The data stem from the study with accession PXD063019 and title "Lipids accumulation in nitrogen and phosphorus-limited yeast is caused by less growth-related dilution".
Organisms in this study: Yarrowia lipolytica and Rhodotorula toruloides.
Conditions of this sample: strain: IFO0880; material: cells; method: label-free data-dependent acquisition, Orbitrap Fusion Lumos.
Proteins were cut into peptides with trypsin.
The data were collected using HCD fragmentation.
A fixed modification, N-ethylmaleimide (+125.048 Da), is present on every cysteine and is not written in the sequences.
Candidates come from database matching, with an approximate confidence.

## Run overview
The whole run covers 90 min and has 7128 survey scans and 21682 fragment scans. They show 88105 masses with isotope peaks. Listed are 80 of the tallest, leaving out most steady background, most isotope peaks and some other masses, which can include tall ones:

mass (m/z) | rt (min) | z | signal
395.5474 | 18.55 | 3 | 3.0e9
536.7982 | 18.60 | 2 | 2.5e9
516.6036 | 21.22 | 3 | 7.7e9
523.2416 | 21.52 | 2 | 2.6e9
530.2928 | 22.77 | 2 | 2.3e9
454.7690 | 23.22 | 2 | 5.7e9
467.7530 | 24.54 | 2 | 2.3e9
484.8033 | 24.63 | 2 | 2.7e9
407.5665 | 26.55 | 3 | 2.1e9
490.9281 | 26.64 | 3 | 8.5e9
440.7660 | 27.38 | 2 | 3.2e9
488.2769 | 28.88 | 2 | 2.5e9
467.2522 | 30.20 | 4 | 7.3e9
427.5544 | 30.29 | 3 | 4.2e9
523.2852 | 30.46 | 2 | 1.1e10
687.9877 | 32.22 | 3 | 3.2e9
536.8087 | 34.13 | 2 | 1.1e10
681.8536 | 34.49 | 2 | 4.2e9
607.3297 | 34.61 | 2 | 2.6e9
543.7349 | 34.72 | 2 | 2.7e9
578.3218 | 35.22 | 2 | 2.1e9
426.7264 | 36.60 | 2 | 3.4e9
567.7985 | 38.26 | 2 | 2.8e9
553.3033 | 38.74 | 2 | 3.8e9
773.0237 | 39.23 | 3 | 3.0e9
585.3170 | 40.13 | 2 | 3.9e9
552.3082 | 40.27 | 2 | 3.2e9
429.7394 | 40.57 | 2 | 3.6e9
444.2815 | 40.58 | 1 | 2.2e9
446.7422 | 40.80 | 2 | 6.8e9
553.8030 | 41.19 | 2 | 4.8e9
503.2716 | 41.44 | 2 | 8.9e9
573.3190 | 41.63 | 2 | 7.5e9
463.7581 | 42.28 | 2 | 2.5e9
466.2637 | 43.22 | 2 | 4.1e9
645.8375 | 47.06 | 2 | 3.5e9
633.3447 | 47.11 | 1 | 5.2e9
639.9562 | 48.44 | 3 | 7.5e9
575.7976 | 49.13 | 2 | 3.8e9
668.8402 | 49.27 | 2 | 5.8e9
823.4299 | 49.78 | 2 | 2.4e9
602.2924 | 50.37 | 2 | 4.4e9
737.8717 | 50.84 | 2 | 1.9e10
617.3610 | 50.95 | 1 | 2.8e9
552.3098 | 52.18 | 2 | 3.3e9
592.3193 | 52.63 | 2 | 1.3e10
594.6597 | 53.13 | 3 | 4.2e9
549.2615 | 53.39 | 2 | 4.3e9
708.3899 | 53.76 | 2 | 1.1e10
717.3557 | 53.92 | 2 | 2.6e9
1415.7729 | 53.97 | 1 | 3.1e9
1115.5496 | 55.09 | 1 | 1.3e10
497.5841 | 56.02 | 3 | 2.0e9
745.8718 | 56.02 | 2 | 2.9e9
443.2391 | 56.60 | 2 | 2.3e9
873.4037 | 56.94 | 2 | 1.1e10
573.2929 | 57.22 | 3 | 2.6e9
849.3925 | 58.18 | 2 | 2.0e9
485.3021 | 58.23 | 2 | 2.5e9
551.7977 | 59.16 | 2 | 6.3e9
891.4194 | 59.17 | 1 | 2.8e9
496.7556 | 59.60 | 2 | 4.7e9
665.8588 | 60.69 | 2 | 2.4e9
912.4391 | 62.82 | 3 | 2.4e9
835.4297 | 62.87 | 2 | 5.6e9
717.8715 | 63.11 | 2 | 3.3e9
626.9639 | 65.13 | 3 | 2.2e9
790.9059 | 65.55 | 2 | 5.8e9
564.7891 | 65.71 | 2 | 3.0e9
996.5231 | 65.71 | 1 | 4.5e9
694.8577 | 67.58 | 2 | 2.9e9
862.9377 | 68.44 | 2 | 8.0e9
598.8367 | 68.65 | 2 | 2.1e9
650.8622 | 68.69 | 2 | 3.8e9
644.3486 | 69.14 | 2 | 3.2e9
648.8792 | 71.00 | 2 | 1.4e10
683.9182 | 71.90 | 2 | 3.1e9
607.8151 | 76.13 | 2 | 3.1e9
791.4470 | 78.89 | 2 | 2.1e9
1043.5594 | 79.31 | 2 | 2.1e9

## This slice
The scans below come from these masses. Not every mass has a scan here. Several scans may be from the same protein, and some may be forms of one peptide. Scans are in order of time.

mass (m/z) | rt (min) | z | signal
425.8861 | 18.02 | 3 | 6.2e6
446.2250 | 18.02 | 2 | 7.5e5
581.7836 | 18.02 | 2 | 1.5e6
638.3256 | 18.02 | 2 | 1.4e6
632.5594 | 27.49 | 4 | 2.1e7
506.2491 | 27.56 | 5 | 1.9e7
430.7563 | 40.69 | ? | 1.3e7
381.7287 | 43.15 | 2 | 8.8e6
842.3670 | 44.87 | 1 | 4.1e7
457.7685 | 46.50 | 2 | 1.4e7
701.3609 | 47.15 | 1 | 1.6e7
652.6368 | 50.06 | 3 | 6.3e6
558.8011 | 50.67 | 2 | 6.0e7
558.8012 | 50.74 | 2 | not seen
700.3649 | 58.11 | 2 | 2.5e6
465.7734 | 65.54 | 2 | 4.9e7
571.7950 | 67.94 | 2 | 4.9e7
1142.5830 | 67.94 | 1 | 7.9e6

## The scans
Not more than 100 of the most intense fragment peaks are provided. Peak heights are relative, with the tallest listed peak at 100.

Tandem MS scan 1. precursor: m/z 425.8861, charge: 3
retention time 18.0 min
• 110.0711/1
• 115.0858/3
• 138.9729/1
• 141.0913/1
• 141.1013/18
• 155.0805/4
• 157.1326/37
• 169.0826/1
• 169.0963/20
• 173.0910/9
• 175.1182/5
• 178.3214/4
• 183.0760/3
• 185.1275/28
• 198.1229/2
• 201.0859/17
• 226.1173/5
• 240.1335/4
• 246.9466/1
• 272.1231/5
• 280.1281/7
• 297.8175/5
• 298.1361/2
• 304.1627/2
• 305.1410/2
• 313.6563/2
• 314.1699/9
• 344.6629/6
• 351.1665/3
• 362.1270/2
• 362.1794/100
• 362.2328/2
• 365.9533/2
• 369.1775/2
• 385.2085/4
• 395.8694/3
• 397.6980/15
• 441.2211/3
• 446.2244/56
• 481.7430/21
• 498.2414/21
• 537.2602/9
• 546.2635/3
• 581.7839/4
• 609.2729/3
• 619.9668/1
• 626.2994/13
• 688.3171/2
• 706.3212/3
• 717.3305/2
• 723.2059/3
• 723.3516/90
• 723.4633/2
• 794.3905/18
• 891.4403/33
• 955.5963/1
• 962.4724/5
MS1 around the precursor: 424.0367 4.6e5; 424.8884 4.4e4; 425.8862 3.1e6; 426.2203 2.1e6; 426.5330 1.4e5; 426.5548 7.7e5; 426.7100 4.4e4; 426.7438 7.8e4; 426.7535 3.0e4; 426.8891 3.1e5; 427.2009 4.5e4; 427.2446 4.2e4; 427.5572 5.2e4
Peaks accounted for: y6++ at 362.1794, y6 at 723.3516, y8++ at 446.2244, a2 at 157.1326, y8 at 891.4403, b2 at 185.1275, y9++ at 481.7430, y4 at 498.2414, AP internal at 169.0963, y7 at 794.3905, AP-CO internal at 141.1013, AE internal at 201.0859, y7++ at 397.6980, y5 at 626.2994, AE-CO internal at 173.0910, b3 at 314.1699, y10-H2O++ at 537.2602, AEA internal at 272.1231, y9 at 962.4724, y1 at 175.1182, PQ internal at 226.1173, APA internal at 240.1335, b4 at 385.2085, y11++ at 581.7839, y6-NH3 at 706.3212, y5-NH3 at 609.2729, y10++ at 546.2635, AE-H2O internal at 183.0760, y3 at 441.2211, y5-NH3++ at 305.1410, y2 at 304.1627, AEAP internal at 369.1775, PQ-CO internal at 198.1229, y5++ at 313.6563, imm. H at 110.0711
Ranking:
1. LAEAPAPQGHER [99%]
Protein: a variant or close relative of Cytoplasm protein (Rt10032_c15g5565, A0A511KMF0)

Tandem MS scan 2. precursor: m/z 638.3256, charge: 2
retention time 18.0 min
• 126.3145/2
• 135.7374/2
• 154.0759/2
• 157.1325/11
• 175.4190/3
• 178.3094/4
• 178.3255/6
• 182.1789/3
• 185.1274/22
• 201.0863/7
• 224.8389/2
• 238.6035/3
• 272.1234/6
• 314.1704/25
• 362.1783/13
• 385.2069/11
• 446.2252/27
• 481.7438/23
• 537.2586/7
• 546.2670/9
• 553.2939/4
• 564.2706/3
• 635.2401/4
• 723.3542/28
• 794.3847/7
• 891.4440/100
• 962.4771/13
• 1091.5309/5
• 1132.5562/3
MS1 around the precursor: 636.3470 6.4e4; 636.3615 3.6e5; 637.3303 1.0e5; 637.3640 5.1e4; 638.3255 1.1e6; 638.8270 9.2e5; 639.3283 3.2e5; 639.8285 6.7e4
Same neutral mass as scan 1, in a different charge state and at about the same time. Recurring here: that scan's y6, y6++, y7, y8, y8++, y9, y9++ and y10++.
Peaks accounted for: y8 at 891.4440, y6 at 723.3542, y8++ at 446.2252, b3 at 314.1704, y9++ at 481.7438, b2 at 185.1274, y6++ at 362.1783, y9 at 962.4771, b4 at 385.2069, a2 at 157.1325, y10++ at 546.2670, y7 at 794.3847, AE internal at 201.0863, y10-H2O++ at 537.2586, AEA internal at 272.1234, y10 at 1091.5309, b6 at 553.2939
Ranking:
1. LAEAPAPQGHER [90%]
Protein: a variant or close relative of Cytoplasm protein (Rt10032_c15g5565, A0A511KMF0)

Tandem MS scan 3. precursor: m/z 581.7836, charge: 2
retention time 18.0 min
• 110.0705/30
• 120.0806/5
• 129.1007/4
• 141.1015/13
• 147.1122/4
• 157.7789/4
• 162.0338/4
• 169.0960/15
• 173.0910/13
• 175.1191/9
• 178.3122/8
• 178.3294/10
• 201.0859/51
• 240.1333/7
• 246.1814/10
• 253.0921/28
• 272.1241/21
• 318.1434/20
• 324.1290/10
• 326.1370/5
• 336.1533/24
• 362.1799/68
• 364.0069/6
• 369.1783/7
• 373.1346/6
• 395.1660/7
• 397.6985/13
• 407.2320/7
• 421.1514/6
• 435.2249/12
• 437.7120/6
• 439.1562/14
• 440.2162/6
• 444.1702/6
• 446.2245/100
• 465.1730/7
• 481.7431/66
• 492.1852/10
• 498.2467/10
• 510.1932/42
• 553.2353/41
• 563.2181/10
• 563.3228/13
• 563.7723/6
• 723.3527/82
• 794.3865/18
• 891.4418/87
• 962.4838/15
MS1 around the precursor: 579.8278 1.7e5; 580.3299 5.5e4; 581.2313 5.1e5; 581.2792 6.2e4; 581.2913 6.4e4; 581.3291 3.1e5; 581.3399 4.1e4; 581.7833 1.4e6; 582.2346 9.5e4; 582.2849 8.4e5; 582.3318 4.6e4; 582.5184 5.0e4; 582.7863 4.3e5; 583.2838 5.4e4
Compared with scan 1, this peptide measures about 113.08 Da lighter. The two peak together, so the shorter may have broken off the longer in the ion source. Recurring here: scan 1's y6, y6++, y7, y7++, y8, y8++, y9 and y9++. Shifted by that mass: scan 1's b3 to 201.0859 (b2 here), b4 to 272.1241 (b3 here).
Peaks accounted for: y8++ at 446.2245, y8 at 891.4418, y6 at 723.3527, y6++ at 362.1799, y9++ at 481.7431, b2 at 201.0859, imm. H at 110.0705, b3 at 272.1241, y7 at 794.3865, y9 at 962.4838, AP internal at 169.0960, a2 at 173.0910, y7++ at 397.6985, AP-CO internal at 141.1015, y4 at 498.2467, GHE internal at 324.1290, y1 at 175.1191, APA internal at 240.1333, b4 at 369.1783, b5 at 440.2162, y8-NH3++ at 437.7120
Ranking:
1. AEAPAPQGHER [99%]
Protein: a variant or close relative of Cytoplasm protein (Rt10032_c15g5565, A0A511KMF0)

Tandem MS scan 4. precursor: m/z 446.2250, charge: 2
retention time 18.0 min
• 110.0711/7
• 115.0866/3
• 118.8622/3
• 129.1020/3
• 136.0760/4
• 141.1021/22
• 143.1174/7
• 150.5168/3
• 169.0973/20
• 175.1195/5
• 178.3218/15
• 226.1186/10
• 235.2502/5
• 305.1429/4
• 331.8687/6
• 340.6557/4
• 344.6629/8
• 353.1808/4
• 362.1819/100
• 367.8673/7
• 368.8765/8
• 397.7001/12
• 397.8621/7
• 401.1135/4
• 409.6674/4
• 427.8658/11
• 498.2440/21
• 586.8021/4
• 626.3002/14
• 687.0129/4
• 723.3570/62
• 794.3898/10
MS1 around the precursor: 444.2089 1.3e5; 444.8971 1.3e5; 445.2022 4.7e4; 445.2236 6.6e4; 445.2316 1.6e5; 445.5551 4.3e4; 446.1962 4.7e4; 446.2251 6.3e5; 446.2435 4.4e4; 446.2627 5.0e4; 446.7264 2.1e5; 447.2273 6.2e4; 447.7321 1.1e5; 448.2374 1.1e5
Against scan 3, the neutral mass is about 271.12 Da lighter. The two peak together, so the shorter may have broken off the longer in the ion source. Shared peaks include that scan's y1, y4, y6, y6++, y7 and y7++. Moved by the same mass: scan 3's b5 to 169.0973 (b2 here).
Peaks accounted for: y6++ at 362.1819, y6 at 723.3570, a2 at 141.1021, y4 at 498.2440, b2 at 169.0973, y5 at 626.3002, y7++ at 397.7001, PQ internal at 226.1186, y7 at 794.3898, imm. H at 110.0711, y1 at 175.1195, y6-H2O++ at 353.1808, y5-NH3++ at 305.1429
Ranking:
1. PAPQGHER [99%]
Protein: a variant or close relative of Cytoplasm protein (Rt10032_c15g5565, A0A511KMF0)

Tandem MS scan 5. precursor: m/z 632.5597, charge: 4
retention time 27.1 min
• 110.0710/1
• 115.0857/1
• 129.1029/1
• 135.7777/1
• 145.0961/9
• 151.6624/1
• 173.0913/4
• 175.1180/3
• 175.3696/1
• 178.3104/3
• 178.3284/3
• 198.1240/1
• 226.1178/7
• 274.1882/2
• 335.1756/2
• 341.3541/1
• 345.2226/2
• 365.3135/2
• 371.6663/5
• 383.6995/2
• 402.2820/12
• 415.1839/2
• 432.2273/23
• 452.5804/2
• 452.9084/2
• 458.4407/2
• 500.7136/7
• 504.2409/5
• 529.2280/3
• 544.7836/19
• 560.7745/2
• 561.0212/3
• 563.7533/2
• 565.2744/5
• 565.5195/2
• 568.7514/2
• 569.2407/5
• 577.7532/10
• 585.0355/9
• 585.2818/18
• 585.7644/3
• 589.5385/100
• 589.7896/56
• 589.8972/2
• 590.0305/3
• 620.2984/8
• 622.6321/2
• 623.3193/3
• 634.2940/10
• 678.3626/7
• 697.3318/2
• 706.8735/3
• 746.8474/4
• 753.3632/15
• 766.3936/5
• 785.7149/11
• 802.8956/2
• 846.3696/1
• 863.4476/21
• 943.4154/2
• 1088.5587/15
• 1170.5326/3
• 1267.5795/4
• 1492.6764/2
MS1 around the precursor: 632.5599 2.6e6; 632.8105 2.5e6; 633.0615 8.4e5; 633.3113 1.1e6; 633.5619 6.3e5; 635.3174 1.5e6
Peaks accounted for: y23++++ at 589.5385, y23++++ isotope at 589.7896, y8++ at 432.2273, y8 at 863.4476, y10++ at 544.7836, y22+++ at 753.3632, y10 at 1088.5587, y23+++ at 785.7149, b12-H2O++ at 577.7532, a2 at 145.0961, b19+++ at 620.2984, y13++ at 678.3626, y22++++ at 565.2744, y7 at 766.3936, b2 at 173.0913, y14++ at 706.8735, y1 at 175.1180, y18+++ at 622.6321, y20+++ at 697.3318, y13+++ at 452.5804, y7++ at 383.6995, y6++ at 335.1756, imm. H at 110.0710
Ranking:
1. TAPPASHHDSNGPGIPQPPHTAGQR [90%]
Protein: Protein transporter SEC24 (FGENESH: predicted gene_9.105, A0A0K3CIY3)

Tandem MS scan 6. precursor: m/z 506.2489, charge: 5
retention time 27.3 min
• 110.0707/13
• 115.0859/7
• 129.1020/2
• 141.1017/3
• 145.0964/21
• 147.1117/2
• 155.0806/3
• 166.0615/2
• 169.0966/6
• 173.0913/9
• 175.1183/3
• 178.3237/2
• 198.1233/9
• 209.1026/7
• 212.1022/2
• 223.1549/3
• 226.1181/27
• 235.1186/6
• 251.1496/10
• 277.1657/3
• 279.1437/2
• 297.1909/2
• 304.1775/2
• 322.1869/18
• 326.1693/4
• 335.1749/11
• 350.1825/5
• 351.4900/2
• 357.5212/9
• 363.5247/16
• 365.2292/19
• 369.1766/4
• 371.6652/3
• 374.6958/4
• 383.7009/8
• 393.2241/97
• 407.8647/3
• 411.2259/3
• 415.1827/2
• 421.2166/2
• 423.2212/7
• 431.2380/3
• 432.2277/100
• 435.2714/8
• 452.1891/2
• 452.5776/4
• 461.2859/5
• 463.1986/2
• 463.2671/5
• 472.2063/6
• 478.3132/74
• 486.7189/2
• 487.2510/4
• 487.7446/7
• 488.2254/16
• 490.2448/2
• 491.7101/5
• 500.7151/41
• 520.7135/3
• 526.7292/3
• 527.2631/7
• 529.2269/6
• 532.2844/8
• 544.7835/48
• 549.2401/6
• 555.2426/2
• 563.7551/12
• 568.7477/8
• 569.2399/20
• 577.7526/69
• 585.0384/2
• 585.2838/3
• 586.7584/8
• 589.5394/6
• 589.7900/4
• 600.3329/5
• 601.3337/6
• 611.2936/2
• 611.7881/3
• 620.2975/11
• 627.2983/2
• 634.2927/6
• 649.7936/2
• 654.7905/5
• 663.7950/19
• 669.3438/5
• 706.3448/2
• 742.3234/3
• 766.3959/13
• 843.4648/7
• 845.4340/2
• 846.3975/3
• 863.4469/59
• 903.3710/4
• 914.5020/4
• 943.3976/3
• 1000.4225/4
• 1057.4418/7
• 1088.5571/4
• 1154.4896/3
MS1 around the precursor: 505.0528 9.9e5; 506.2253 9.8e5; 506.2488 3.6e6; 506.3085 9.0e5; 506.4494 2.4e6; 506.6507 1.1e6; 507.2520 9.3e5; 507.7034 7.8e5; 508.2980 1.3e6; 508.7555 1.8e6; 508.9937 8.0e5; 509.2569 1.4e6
Same neutral mass as scan 5, at another charge and at about the same time. The peaks in common include scan 5's y6++, y7, y7++, y8, y8++, y10, y10++ and y13+++.
Peaks accounted for: y8++ at 432.2277, b12-H2O++ at 577.7526, y8 at 863.4469, y10++ at 544.7835, PQ internal at 226.1181, a2 at 145.0964, b14++ at 663.7950, y10+++ at 363.5247, y7 at 766.3959, imm. H at 110.0707, y6++ at 335.1749, b19+++ at 620.2975, b2 at 173.0913, PQ-CO internal at 198.1233, y5 at 532.2844, b12++ at 586.7584, y7++ at 383.7009, y9-NH3++ at 487.7446, y8-H2O++ at 423.2212, PH internal at 235.1186, AP internal at 169.0966, b11-H2O++ at 549.2401, y6 at 669.3438, b14-H2O++ at 654.7905, y10 at 1088.5571, y9-H2O++ at 487.2510, y13+++ at 452.5776, y7-H2O++ at 374.6958, y6-H2O++ at 326.1693, y4 at 431.2380, AP-CO internal at 141.1017, b12-H2O at 1154.4896, y1 at 175.1183, b2-H2O at 155.0806, PPASHH internal at 627.2983, GPG internal at 212.1022, y8-H2O at 845.4340
Ranking:
1. TAPPASHHDSNGPGIPQPPHTAGQR [90%]
Protein: Protein transporter SEC24 (FGENESH: predicted gene_9.105, A0A0K3CIY3)

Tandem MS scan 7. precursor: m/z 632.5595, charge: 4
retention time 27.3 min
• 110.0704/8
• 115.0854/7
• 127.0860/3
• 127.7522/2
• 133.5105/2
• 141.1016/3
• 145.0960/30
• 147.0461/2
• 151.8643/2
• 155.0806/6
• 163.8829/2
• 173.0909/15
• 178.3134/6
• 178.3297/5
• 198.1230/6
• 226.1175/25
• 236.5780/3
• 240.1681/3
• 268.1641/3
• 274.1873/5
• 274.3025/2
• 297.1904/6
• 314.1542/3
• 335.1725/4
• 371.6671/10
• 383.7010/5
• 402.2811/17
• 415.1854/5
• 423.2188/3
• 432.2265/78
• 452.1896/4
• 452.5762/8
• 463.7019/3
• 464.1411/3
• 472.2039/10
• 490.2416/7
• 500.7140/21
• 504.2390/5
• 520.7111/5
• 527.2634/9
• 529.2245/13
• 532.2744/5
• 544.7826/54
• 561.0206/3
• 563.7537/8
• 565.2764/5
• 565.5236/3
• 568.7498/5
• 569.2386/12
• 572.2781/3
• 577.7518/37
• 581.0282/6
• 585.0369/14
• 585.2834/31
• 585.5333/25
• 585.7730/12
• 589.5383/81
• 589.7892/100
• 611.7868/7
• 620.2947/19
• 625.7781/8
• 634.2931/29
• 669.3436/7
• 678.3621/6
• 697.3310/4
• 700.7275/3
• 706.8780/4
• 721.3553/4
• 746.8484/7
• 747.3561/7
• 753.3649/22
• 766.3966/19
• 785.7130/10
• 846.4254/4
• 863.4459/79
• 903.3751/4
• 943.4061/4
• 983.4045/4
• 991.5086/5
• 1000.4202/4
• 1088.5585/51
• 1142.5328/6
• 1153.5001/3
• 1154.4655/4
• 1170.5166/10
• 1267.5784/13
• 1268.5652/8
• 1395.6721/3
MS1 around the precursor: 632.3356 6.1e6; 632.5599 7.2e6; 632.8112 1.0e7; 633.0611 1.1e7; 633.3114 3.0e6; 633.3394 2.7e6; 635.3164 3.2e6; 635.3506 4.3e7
Same neutral mass as scan 6, in a different charge state and at about the same time. The peaks in common include that scan's y6++, y7, y7++, y8, y8++, y10, y10++ and y13+++.
Peaks accounted for: y23++++ isotope at 589.7892, y23++++ at 589.5383, y8 at 863.4459, y8++ at 432.2265, y10++ at 544.7826, y10 at 1088.5585, b12-H2O++ at 577.7518, a2 at 145.0960, PQ internal at 226.1175, y22+++ at 753.3649, b19+++ at 620.2947, y7 at 766.3966, b2 at 173.0909, y23+++ at 785.7130, imm. H at 110.0704, y13+++ at 452.5762, PPASH internal at 490.2416, y6 at 669.3436, PQ-CO internal at 198.1230, b2-H2O at 155.0806, y13++ at 678.3621, y22++++ at 565.2764, y7++ at 383.7010, y9 at 991.5086, y5 at 532.2744, y6++ at 335.1725, y20+++ at 697.3310, y8-NH3 at 846.4254, y14++ at 706.8780, y22++++ isotope at 565.5236, y8-H2O++ at 423.2188, PGI internal at 268.1641
Ranking:
1. TAPPASHHDSNGPGIPQPPHTAGQR [90%]
Protein: Protein transporter SEC24 (FGENESH: predicted gene_9.105, A0A0K3CIY3)

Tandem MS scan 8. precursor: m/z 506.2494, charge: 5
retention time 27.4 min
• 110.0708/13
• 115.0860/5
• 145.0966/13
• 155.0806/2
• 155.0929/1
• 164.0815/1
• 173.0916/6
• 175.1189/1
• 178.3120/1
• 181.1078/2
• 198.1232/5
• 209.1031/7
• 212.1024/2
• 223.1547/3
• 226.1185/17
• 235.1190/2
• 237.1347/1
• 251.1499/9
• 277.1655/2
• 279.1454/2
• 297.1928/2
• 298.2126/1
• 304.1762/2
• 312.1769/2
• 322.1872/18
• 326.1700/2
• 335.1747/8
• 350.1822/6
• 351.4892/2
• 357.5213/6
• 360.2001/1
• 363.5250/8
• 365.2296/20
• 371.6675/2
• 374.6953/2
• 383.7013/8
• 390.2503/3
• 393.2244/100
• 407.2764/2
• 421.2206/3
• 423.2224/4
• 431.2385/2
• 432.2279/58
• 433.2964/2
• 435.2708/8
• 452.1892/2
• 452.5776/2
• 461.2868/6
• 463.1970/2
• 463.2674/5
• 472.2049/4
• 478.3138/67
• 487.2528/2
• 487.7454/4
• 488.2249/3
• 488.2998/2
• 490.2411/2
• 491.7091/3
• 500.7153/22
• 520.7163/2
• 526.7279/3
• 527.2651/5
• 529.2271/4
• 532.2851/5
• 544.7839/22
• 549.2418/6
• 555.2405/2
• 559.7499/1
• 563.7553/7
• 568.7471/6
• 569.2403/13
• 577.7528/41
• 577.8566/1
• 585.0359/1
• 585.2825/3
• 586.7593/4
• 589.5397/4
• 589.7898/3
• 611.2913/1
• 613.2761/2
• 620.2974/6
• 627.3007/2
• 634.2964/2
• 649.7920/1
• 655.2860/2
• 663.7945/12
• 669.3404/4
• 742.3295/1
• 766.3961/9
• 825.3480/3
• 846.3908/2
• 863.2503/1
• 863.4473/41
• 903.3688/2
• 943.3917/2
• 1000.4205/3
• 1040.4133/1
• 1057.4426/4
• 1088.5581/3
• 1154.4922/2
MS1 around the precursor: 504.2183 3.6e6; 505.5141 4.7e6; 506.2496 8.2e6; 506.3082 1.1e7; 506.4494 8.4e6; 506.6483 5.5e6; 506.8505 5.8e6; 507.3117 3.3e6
Same neutral mass as scan 5, in a different charge state and at about the same time. Shared peaks include scan 5's y6++, y7, y7++, y8, y8++, y10, y10++ and y13+++.
Peaks accounted for: y8++ at 432.2279, y8 at 863.4473, b12-H2O++ at 577.7528, y10++ at 544.7839, imm. H at 110.0708, a2 at 145.0966, b14++ at 663.7945, y7 at 766.3961, y10+++ at 363.5250, y6++ at 335.1747, y7++ at 383.7013, b11-H2O++ at 549.2418, b2 at 173.0916, b19+++ at 620.2974, y5 at 532.2851, b12++ at 586.7593, y9-NH3++ at 487.7454, y8-H2O++ at 423.2224, y6 at 669.3404, y10 at 1088.5581, y9-H2O++ at 487.2528, b12-H2O at 1154.4922, y6-H2O++ at 326.1700, y7-H2O++ at 374.6953, b2-H2O at 155.0806, y4 at 431.2385, PPASH internal at 490.2411, GPG internal at 212.1024, PPASHH internal at 627.3007, y13+++ at 452.5776, b14-NH3++ at 655.2860, y1 at 175.1189, y3 at 360.2001
Ranking:
1. TAPPASHHDSNGPGIPQPPHTAGQR [90%]
Protein: Protein transporter SEC24 (FGENESH: predicted gene_9.105, A0A0K3CIY3)

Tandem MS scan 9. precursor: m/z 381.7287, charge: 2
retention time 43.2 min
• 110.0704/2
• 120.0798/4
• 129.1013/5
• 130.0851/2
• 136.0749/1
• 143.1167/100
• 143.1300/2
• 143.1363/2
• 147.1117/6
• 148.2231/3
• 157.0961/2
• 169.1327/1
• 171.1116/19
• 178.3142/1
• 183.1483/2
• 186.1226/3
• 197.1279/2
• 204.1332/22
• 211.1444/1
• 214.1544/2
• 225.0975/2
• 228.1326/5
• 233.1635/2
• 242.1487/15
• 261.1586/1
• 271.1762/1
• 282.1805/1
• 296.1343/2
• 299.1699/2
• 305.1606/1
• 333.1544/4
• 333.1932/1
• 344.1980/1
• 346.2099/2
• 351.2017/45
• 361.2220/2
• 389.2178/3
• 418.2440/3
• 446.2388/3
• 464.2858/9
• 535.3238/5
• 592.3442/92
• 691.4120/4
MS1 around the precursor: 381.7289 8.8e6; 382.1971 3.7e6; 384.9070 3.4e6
Peaks accounted for: a2 at 143.1167, y6 at 592.3442, y3 at 351.2017, y2 at 204.1332, b2 at 171.1116, GAI internal at 242.1487, y4 at 464.2858, y1 at 147.1117, y1-H2O at 129.1013, b3 at 228.1326, y5 at 535.3238, y7 at 691.4120, imm. F at 120.0798, y2-H2O at 186.1226, GAIF internal at 389.2178, VG internal at 157.0961, IF-CO internal at 233.1635, b4 at 299.1699, y1-NH3 at 130.0851, y7++ at 346.2099, y3-H2O at 333.1932, a4 at 271.1762, IF internal at 261.1586
Ranking:
1. AVGAIFGK [99%]
Protein: Cytoplasm protein (Rt10032_c15g5565, A0A511KMF0)

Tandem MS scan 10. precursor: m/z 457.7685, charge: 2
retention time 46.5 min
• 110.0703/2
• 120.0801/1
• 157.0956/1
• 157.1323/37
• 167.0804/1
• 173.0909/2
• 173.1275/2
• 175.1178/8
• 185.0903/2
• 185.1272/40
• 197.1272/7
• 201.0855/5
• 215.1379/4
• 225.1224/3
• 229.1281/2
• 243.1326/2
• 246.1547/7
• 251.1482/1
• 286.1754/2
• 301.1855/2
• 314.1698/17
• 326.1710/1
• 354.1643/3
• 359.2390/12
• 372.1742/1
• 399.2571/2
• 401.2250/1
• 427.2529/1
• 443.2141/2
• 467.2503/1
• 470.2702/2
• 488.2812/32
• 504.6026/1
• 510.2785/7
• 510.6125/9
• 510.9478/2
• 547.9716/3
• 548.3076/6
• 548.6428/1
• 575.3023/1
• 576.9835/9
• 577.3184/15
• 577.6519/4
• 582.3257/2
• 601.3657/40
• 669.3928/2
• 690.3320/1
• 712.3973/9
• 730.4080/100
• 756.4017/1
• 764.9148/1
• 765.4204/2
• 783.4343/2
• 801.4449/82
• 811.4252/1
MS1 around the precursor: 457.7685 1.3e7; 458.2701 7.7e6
Peaks accounted for: y6 at 730.4080, y7 at 801.4449, y5 at 601.3657, b2 at 185.1272, a2 at 157.1323, y4 at 488.2812, b3 at 314.1698, y3 at 359.2390, y6-H2O at 712.3973, y1 at 175.1178, y2 at 246.1547, AE internal at 201.0855, EI-CO internal at 215.1379, EIE-H2O internal at 354.1643, EI-H2O internal at 225.1224, EI internal at 243.1326, y4-H2O at 470.2702, AEIE internal at 443.2141, y7-H2O at 783.4343, AE-CO internal at 173.0909, y2-NH3 at 229.1281, a3 at 286.1754, y5++ at 301.1855, a4 at 399.2571, y7++ at 401.2250, EIE internal at 372.1742, b4 at 427.2529
Ranking:
1. IAEIELAR [99%]
Protein: FGENESH: predicted gene_2.1 protein (FGENESH: predicted gene_2.1, A0A0K3CCS8)

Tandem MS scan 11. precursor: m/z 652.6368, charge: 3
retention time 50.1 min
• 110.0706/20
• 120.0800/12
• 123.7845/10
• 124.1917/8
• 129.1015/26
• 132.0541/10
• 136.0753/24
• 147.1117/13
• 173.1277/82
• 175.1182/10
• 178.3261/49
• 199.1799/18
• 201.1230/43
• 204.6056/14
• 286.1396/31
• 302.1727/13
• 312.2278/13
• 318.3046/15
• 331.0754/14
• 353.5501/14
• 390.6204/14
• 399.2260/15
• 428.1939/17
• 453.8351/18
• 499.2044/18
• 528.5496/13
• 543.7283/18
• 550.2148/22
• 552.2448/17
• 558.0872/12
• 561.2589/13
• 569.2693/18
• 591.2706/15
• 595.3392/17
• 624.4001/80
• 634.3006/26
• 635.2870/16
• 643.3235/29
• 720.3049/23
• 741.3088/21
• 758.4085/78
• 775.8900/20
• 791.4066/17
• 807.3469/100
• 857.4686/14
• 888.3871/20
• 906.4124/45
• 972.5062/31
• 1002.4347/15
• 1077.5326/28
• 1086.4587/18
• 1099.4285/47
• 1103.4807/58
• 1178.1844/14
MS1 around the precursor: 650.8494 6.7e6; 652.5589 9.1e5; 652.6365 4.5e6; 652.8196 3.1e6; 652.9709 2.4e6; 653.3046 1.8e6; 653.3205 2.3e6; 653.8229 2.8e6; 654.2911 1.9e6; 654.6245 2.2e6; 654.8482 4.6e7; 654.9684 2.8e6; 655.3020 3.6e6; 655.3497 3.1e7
Peaks accounted for: y6 at 758.4085, b11 at 1099.4285, y16++ at 906.4124, y8 at 972.5062, LGD internal at 286.1396, y1-H2O at 129.1015, imm. Y at 136.0753, b11++ at 550.2148, b8 at 741.3088, imm. H at 110.0706, b6 at 569.2693, y5 at 595.3392, y7 at 857.4686, y1 at 147.1117
Ranking:
1. SGHSSLGDDQDVYTYALK [90%]
Protein: a variant or close relative of Cytoplasm protein (Rt10032_c15g5565, A0A511KMF0)

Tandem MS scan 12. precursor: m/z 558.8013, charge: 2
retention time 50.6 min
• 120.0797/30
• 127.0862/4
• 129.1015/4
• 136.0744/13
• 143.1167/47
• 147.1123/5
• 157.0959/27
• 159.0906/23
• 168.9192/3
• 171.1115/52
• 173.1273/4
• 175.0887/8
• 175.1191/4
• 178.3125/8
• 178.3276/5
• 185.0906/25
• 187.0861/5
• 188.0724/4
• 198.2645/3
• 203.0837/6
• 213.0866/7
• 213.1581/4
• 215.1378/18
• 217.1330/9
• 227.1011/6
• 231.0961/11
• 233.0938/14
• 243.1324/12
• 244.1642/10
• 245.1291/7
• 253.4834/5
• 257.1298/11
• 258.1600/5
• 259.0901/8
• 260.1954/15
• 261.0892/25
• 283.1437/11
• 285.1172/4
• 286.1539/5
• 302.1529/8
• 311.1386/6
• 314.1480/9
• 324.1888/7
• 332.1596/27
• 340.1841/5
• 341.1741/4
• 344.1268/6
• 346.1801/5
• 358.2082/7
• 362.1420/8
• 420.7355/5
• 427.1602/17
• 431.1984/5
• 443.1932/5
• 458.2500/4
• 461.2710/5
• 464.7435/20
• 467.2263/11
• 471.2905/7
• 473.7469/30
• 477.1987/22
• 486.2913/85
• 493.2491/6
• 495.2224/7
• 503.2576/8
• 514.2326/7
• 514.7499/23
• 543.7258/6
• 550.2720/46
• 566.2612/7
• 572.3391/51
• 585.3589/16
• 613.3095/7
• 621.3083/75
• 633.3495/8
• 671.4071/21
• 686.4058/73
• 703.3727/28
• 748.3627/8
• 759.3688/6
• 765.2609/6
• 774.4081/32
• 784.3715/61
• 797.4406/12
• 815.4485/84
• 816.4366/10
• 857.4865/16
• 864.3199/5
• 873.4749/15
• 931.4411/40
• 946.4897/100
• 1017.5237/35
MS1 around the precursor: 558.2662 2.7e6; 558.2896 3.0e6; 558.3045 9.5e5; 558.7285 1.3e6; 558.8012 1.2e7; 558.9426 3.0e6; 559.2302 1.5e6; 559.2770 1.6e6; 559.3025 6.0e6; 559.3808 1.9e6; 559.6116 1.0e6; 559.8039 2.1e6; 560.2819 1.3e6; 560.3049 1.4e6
Peaks accounted for: y8 at 946.4897, y4 at 486.2913, y7 at 815.4485, y6 at 686.4058, b2 at 171.1115, a2 at 143.1167, y9 at 1017.5237, y8++ at 473.7469, y8-H2O++ at 464.7435, y5 at 585.3589, y2 at 260.1954, y7-H2O at 797.4406, b3 at 302.1529, b5-H2O at 514.2326, b4 at 431.1984, y1 at 147.1123, PEL internal at 340.1841, y1-H2O at 129.1015
Ranking:
1. VAMETVPELK [99%]
Protein: BY PROTMAP: gi|472584707|gb|EMS22293.1| Zn(2)-C7 fungal-type transcription factor [Rhodosporidium toruloides NP11] (FGENESH: predicted gene_5.451, A0A0K3CEU7)
Looks chimeric with: EEWVTINPK (2+), giving y2 at 244.1642, b2 at 259.0901, y3 at 358.2082, y4 at 471.2905, y5 at 572.3391, y6 at 671.4071, y7 at 857.4865

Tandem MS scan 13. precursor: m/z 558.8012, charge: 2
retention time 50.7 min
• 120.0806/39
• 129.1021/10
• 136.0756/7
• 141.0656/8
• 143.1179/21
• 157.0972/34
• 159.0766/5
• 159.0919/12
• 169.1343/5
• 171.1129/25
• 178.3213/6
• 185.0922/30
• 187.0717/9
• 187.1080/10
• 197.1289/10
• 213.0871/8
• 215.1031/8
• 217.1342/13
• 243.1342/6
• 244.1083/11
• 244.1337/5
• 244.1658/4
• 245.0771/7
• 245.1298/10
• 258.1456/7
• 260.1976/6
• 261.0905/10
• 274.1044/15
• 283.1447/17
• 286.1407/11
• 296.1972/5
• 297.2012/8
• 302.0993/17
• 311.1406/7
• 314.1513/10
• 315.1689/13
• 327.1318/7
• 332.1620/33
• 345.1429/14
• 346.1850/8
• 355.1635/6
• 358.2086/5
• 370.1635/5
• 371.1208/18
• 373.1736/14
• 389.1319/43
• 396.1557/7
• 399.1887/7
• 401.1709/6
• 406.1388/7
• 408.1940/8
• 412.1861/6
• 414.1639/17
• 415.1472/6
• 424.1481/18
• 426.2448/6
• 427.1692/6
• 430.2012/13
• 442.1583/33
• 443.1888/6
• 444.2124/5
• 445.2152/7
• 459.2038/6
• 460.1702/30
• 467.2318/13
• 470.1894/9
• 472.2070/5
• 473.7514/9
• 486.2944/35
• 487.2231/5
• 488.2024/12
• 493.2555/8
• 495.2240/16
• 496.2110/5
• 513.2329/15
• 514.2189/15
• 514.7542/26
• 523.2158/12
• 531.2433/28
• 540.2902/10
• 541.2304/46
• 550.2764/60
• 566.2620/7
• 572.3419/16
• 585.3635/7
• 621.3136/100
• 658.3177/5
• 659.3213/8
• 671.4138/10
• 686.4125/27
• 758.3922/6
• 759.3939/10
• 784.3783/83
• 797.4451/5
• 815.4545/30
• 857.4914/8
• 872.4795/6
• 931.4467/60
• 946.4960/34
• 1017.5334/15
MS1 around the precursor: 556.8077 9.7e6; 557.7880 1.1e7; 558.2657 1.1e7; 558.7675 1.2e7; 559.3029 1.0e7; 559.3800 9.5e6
The same precursor as scan 12 and at about the same time. Recurring here: scan 12's y2, y4, y5, y6, y7, y8, y8++ and y9.
Peaks accounted for: y4 at 486.2944, y8 at 946.4960, y7 at 815.4545, y6 at 686.4125, b2 at 171.1129, a2 at 143.1179, y9 at 1017.5334, y1-H2O at 129.1021, y8++ at 473.7514, y5 at 585.3635, y2 at 260.1976, y7-H2O at 797.4451
Ranking:
1. VAMETVPELK [90%]
Protein: BY PROTMAP: gi|472584707|gb|EMS22293.1| Zn(2)-C7 fungal-type transcription factor [Rhodosporidium toruloides NP11] (FGENESH: predicted gene_5.451, A0A0K3CEU7)
Looks chimeric with: EEWVTINPK (2+), giving y2 at 244.1658, y3 at 358.2086, y5 at 572.3419, y6 at 671.4138, y7 at 857.4914

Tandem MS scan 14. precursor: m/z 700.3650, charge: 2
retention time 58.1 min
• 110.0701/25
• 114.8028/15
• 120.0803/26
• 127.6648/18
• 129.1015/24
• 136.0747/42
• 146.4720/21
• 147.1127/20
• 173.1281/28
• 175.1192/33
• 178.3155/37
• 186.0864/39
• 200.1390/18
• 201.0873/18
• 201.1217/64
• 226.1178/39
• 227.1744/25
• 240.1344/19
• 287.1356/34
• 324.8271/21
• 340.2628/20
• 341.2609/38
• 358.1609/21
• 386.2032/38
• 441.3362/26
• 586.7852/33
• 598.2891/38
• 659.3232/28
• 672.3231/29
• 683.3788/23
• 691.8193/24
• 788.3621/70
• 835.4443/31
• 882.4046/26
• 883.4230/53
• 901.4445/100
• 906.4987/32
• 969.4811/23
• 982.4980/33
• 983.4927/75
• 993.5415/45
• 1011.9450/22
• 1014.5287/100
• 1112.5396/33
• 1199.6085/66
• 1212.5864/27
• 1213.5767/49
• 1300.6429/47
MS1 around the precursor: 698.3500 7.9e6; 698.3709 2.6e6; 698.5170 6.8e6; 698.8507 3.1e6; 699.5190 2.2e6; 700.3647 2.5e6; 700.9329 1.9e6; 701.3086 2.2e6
Peaks accounted for: y7 at 901.4445, y8 at 1014.5287, y6 at 788.3621, y10 at 1199.6085, b2 at 201.1217, b4 at 386.2032, TGQ internal at 287.1356, y5 at 659.3232, a2 at 173.1281, y1-H2O at 129.1015, y1 at 147.1127, b3-H2O at 240.1344
Ranking:
1. VTGQIIENCGLK [99%]
Protein: RHTO0S18e01200g1_1 (RHTO0S_18e01200g, A0A061BEX1)

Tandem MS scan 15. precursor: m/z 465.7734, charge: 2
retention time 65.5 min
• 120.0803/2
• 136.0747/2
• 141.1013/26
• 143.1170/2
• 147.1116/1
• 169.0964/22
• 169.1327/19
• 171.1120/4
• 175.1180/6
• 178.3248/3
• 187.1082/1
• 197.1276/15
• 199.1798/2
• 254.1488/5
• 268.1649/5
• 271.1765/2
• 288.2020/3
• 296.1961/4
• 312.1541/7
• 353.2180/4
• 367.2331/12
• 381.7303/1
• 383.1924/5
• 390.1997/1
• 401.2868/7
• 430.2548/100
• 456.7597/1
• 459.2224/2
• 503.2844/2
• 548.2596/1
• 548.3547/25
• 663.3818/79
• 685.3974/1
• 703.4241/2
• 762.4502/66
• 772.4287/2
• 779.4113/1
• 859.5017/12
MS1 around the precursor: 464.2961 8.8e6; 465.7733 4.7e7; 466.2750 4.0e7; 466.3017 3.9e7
Peaks accounted for: y7++ at 430.2548, y5 at 663.3818, y6 at 762.4502, a2 at 141.1013, y4 at 548.3547, b2 at 169.0964, PV-CO internal at 169.1327, PV internal at 197.1276, y7 at 859.5017, y3 at 401.2868, PVD internal at 312.1541, y1 at 175.1180, b4 at 383.1924, b3 at 268.1649, y2 at 288.2020, PVDF internal at 459.2224, y2-NH3 at 271.1765, imm. F at 120.0803, y6++ at 381.7303
Ranking:
1. APVDFILR [99%]
Protein: Cytoplasm protein (Rt10032_c15g5565, A0A511KMF0)

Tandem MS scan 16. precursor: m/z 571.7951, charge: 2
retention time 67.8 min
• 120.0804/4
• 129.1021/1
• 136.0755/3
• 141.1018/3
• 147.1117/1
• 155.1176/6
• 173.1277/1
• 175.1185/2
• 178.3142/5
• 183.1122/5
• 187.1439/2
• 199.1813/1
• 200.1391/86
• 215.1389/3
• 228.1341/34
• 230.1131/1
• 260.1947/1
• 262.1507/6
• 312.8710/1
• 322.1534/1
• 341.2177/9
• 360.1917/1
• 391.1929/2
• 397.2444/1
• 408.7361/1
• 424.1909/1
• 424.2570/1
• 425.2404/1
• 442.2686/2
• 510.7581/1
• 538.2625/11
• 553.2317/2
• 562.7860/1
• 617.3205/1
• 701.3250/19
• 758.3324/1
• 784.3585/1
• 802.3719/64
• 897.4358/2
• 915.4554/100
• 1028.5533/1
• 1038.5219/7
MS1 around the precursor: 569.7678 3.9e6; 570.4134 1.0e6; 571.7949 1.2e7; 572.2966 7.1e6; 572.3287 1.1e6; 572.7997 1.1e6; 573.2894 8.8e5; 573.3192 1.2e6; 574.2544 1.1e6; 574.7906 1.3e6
Peaks accounted for: y7 at 915.4554, a2 at 200.1391, y6 at 802.3719, b2 at 228.1341, y5 at 701.3250, y4 at 538.2625, b3 at 341.2177, y2 at 262.1507, imm. F at 120.0804, IT internal at 215.1389, imm. Y at 136.0755, b4 at 442.2686, y1 at 175.1185, y3 at 391.1929, IT-CO internal at 187.1439, b4-H2O at 424.2570, b4-NH3 at 425.2404, p-H2O++ at 562.7860, y6-H2O at 784.3585
Ranking:
1. NIITYFESR [99%]
Protein: Protein transporter SEC24 (FGENESH: predicted gene_9.105, A0A0K3CIY3)

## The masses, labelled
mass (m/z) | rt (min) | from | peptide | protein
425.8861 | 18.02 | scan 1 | LAEAPAPQGHER | a variant or close relative of Cytoplasm protein (A0A511KMF0)
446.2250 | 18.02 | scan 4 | PAPQGHER | a variant or close relative of Cytoplasm protein (A0A511KMF0)
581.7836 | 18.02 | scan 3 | AEAPAPQGHER | a variant or close relative of Cytoplasm protein (A0A511KMF0)
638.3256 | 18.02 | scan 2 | LAEAPAPQGHER | a variant or close relative of Cytoplasm protein (A0A511KMF0)
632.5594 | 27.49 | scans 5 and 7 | TAPPASHHDSNGPGIPQPPHTAGQR | Protein transporter SEC24 (A0A0K3CIY3)
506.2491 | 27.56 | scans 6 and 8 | TAPPASHHDSNGPGIPQPPHTAGQR | Protein transporter SEC24 (A0A0K3CIY3)
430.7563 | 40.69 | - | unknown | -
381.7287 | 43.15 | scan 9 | AVGAIFGK | Cytoplasm protein (A0A511KMF0)
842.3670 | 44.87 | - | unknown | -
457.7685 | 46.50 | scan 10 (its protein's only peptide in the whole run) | IAEIELAR | FGENESH: predicted gene_2.1 protein (A0A0K3CCS8) (rests on one peptide)
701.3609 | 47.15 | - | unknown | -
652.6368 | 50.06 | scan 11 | SGHSSLGDDQDVYTYALK | a variant or close relative of Cytoplasm protein (A0A511KMF0)
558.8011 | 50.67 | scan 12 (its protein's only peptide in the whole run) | VAMETVPELK | BY PROTMAP: gi|472584707|gb|EMS22293.1| Zn(2)-C7 fungal-type transcription factor [Rhodosporidium toruloides NP11] (A0A0K3CEU7) (rests on one peptide)
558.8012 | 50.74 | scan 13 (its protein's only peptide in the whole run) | VAMETVPELK | BY PROTMAP: gi|472584707|gb|EMS22293.1| Zn(2)-C7 fungal-type transcription factor [Rhodosporidium toruloides NP11] (A0A0K3CEU7) (rests on one peptide)
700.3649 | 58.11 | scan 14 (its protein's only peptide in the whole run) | VTGQIIENCGLK | RHTO0S18e01200g1_1 (A0A061BEX1) (rests on one peptide)
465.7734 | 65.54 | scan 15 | APVDFILR | Cytoplasm protein (A0A511KMF0)
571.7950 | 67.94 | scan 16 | NIITYFESR | Protein transporter SEC24 (A0A0K3CIY3)
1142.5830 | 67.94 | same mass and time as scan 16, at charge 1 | NIITYFESR | Protein transporter SEC24 (A0A0K3CIY3)

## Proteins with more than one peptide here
- Scans 1, 2, 3, 4, 9, 11 and 15: 6 peptides of Cytoplasm protein (Rt10032_c15g5565, A0A511KMF0) or of its close relatives.
- Scans 5, 6, 7, 8 and 16: 2 peptides of Protein transporter SEC24 (FGENESH: predicted gene_9.105, A0A0K3CIY3). These scans cover residues 189-213 and 957-965 of its 1034 residues.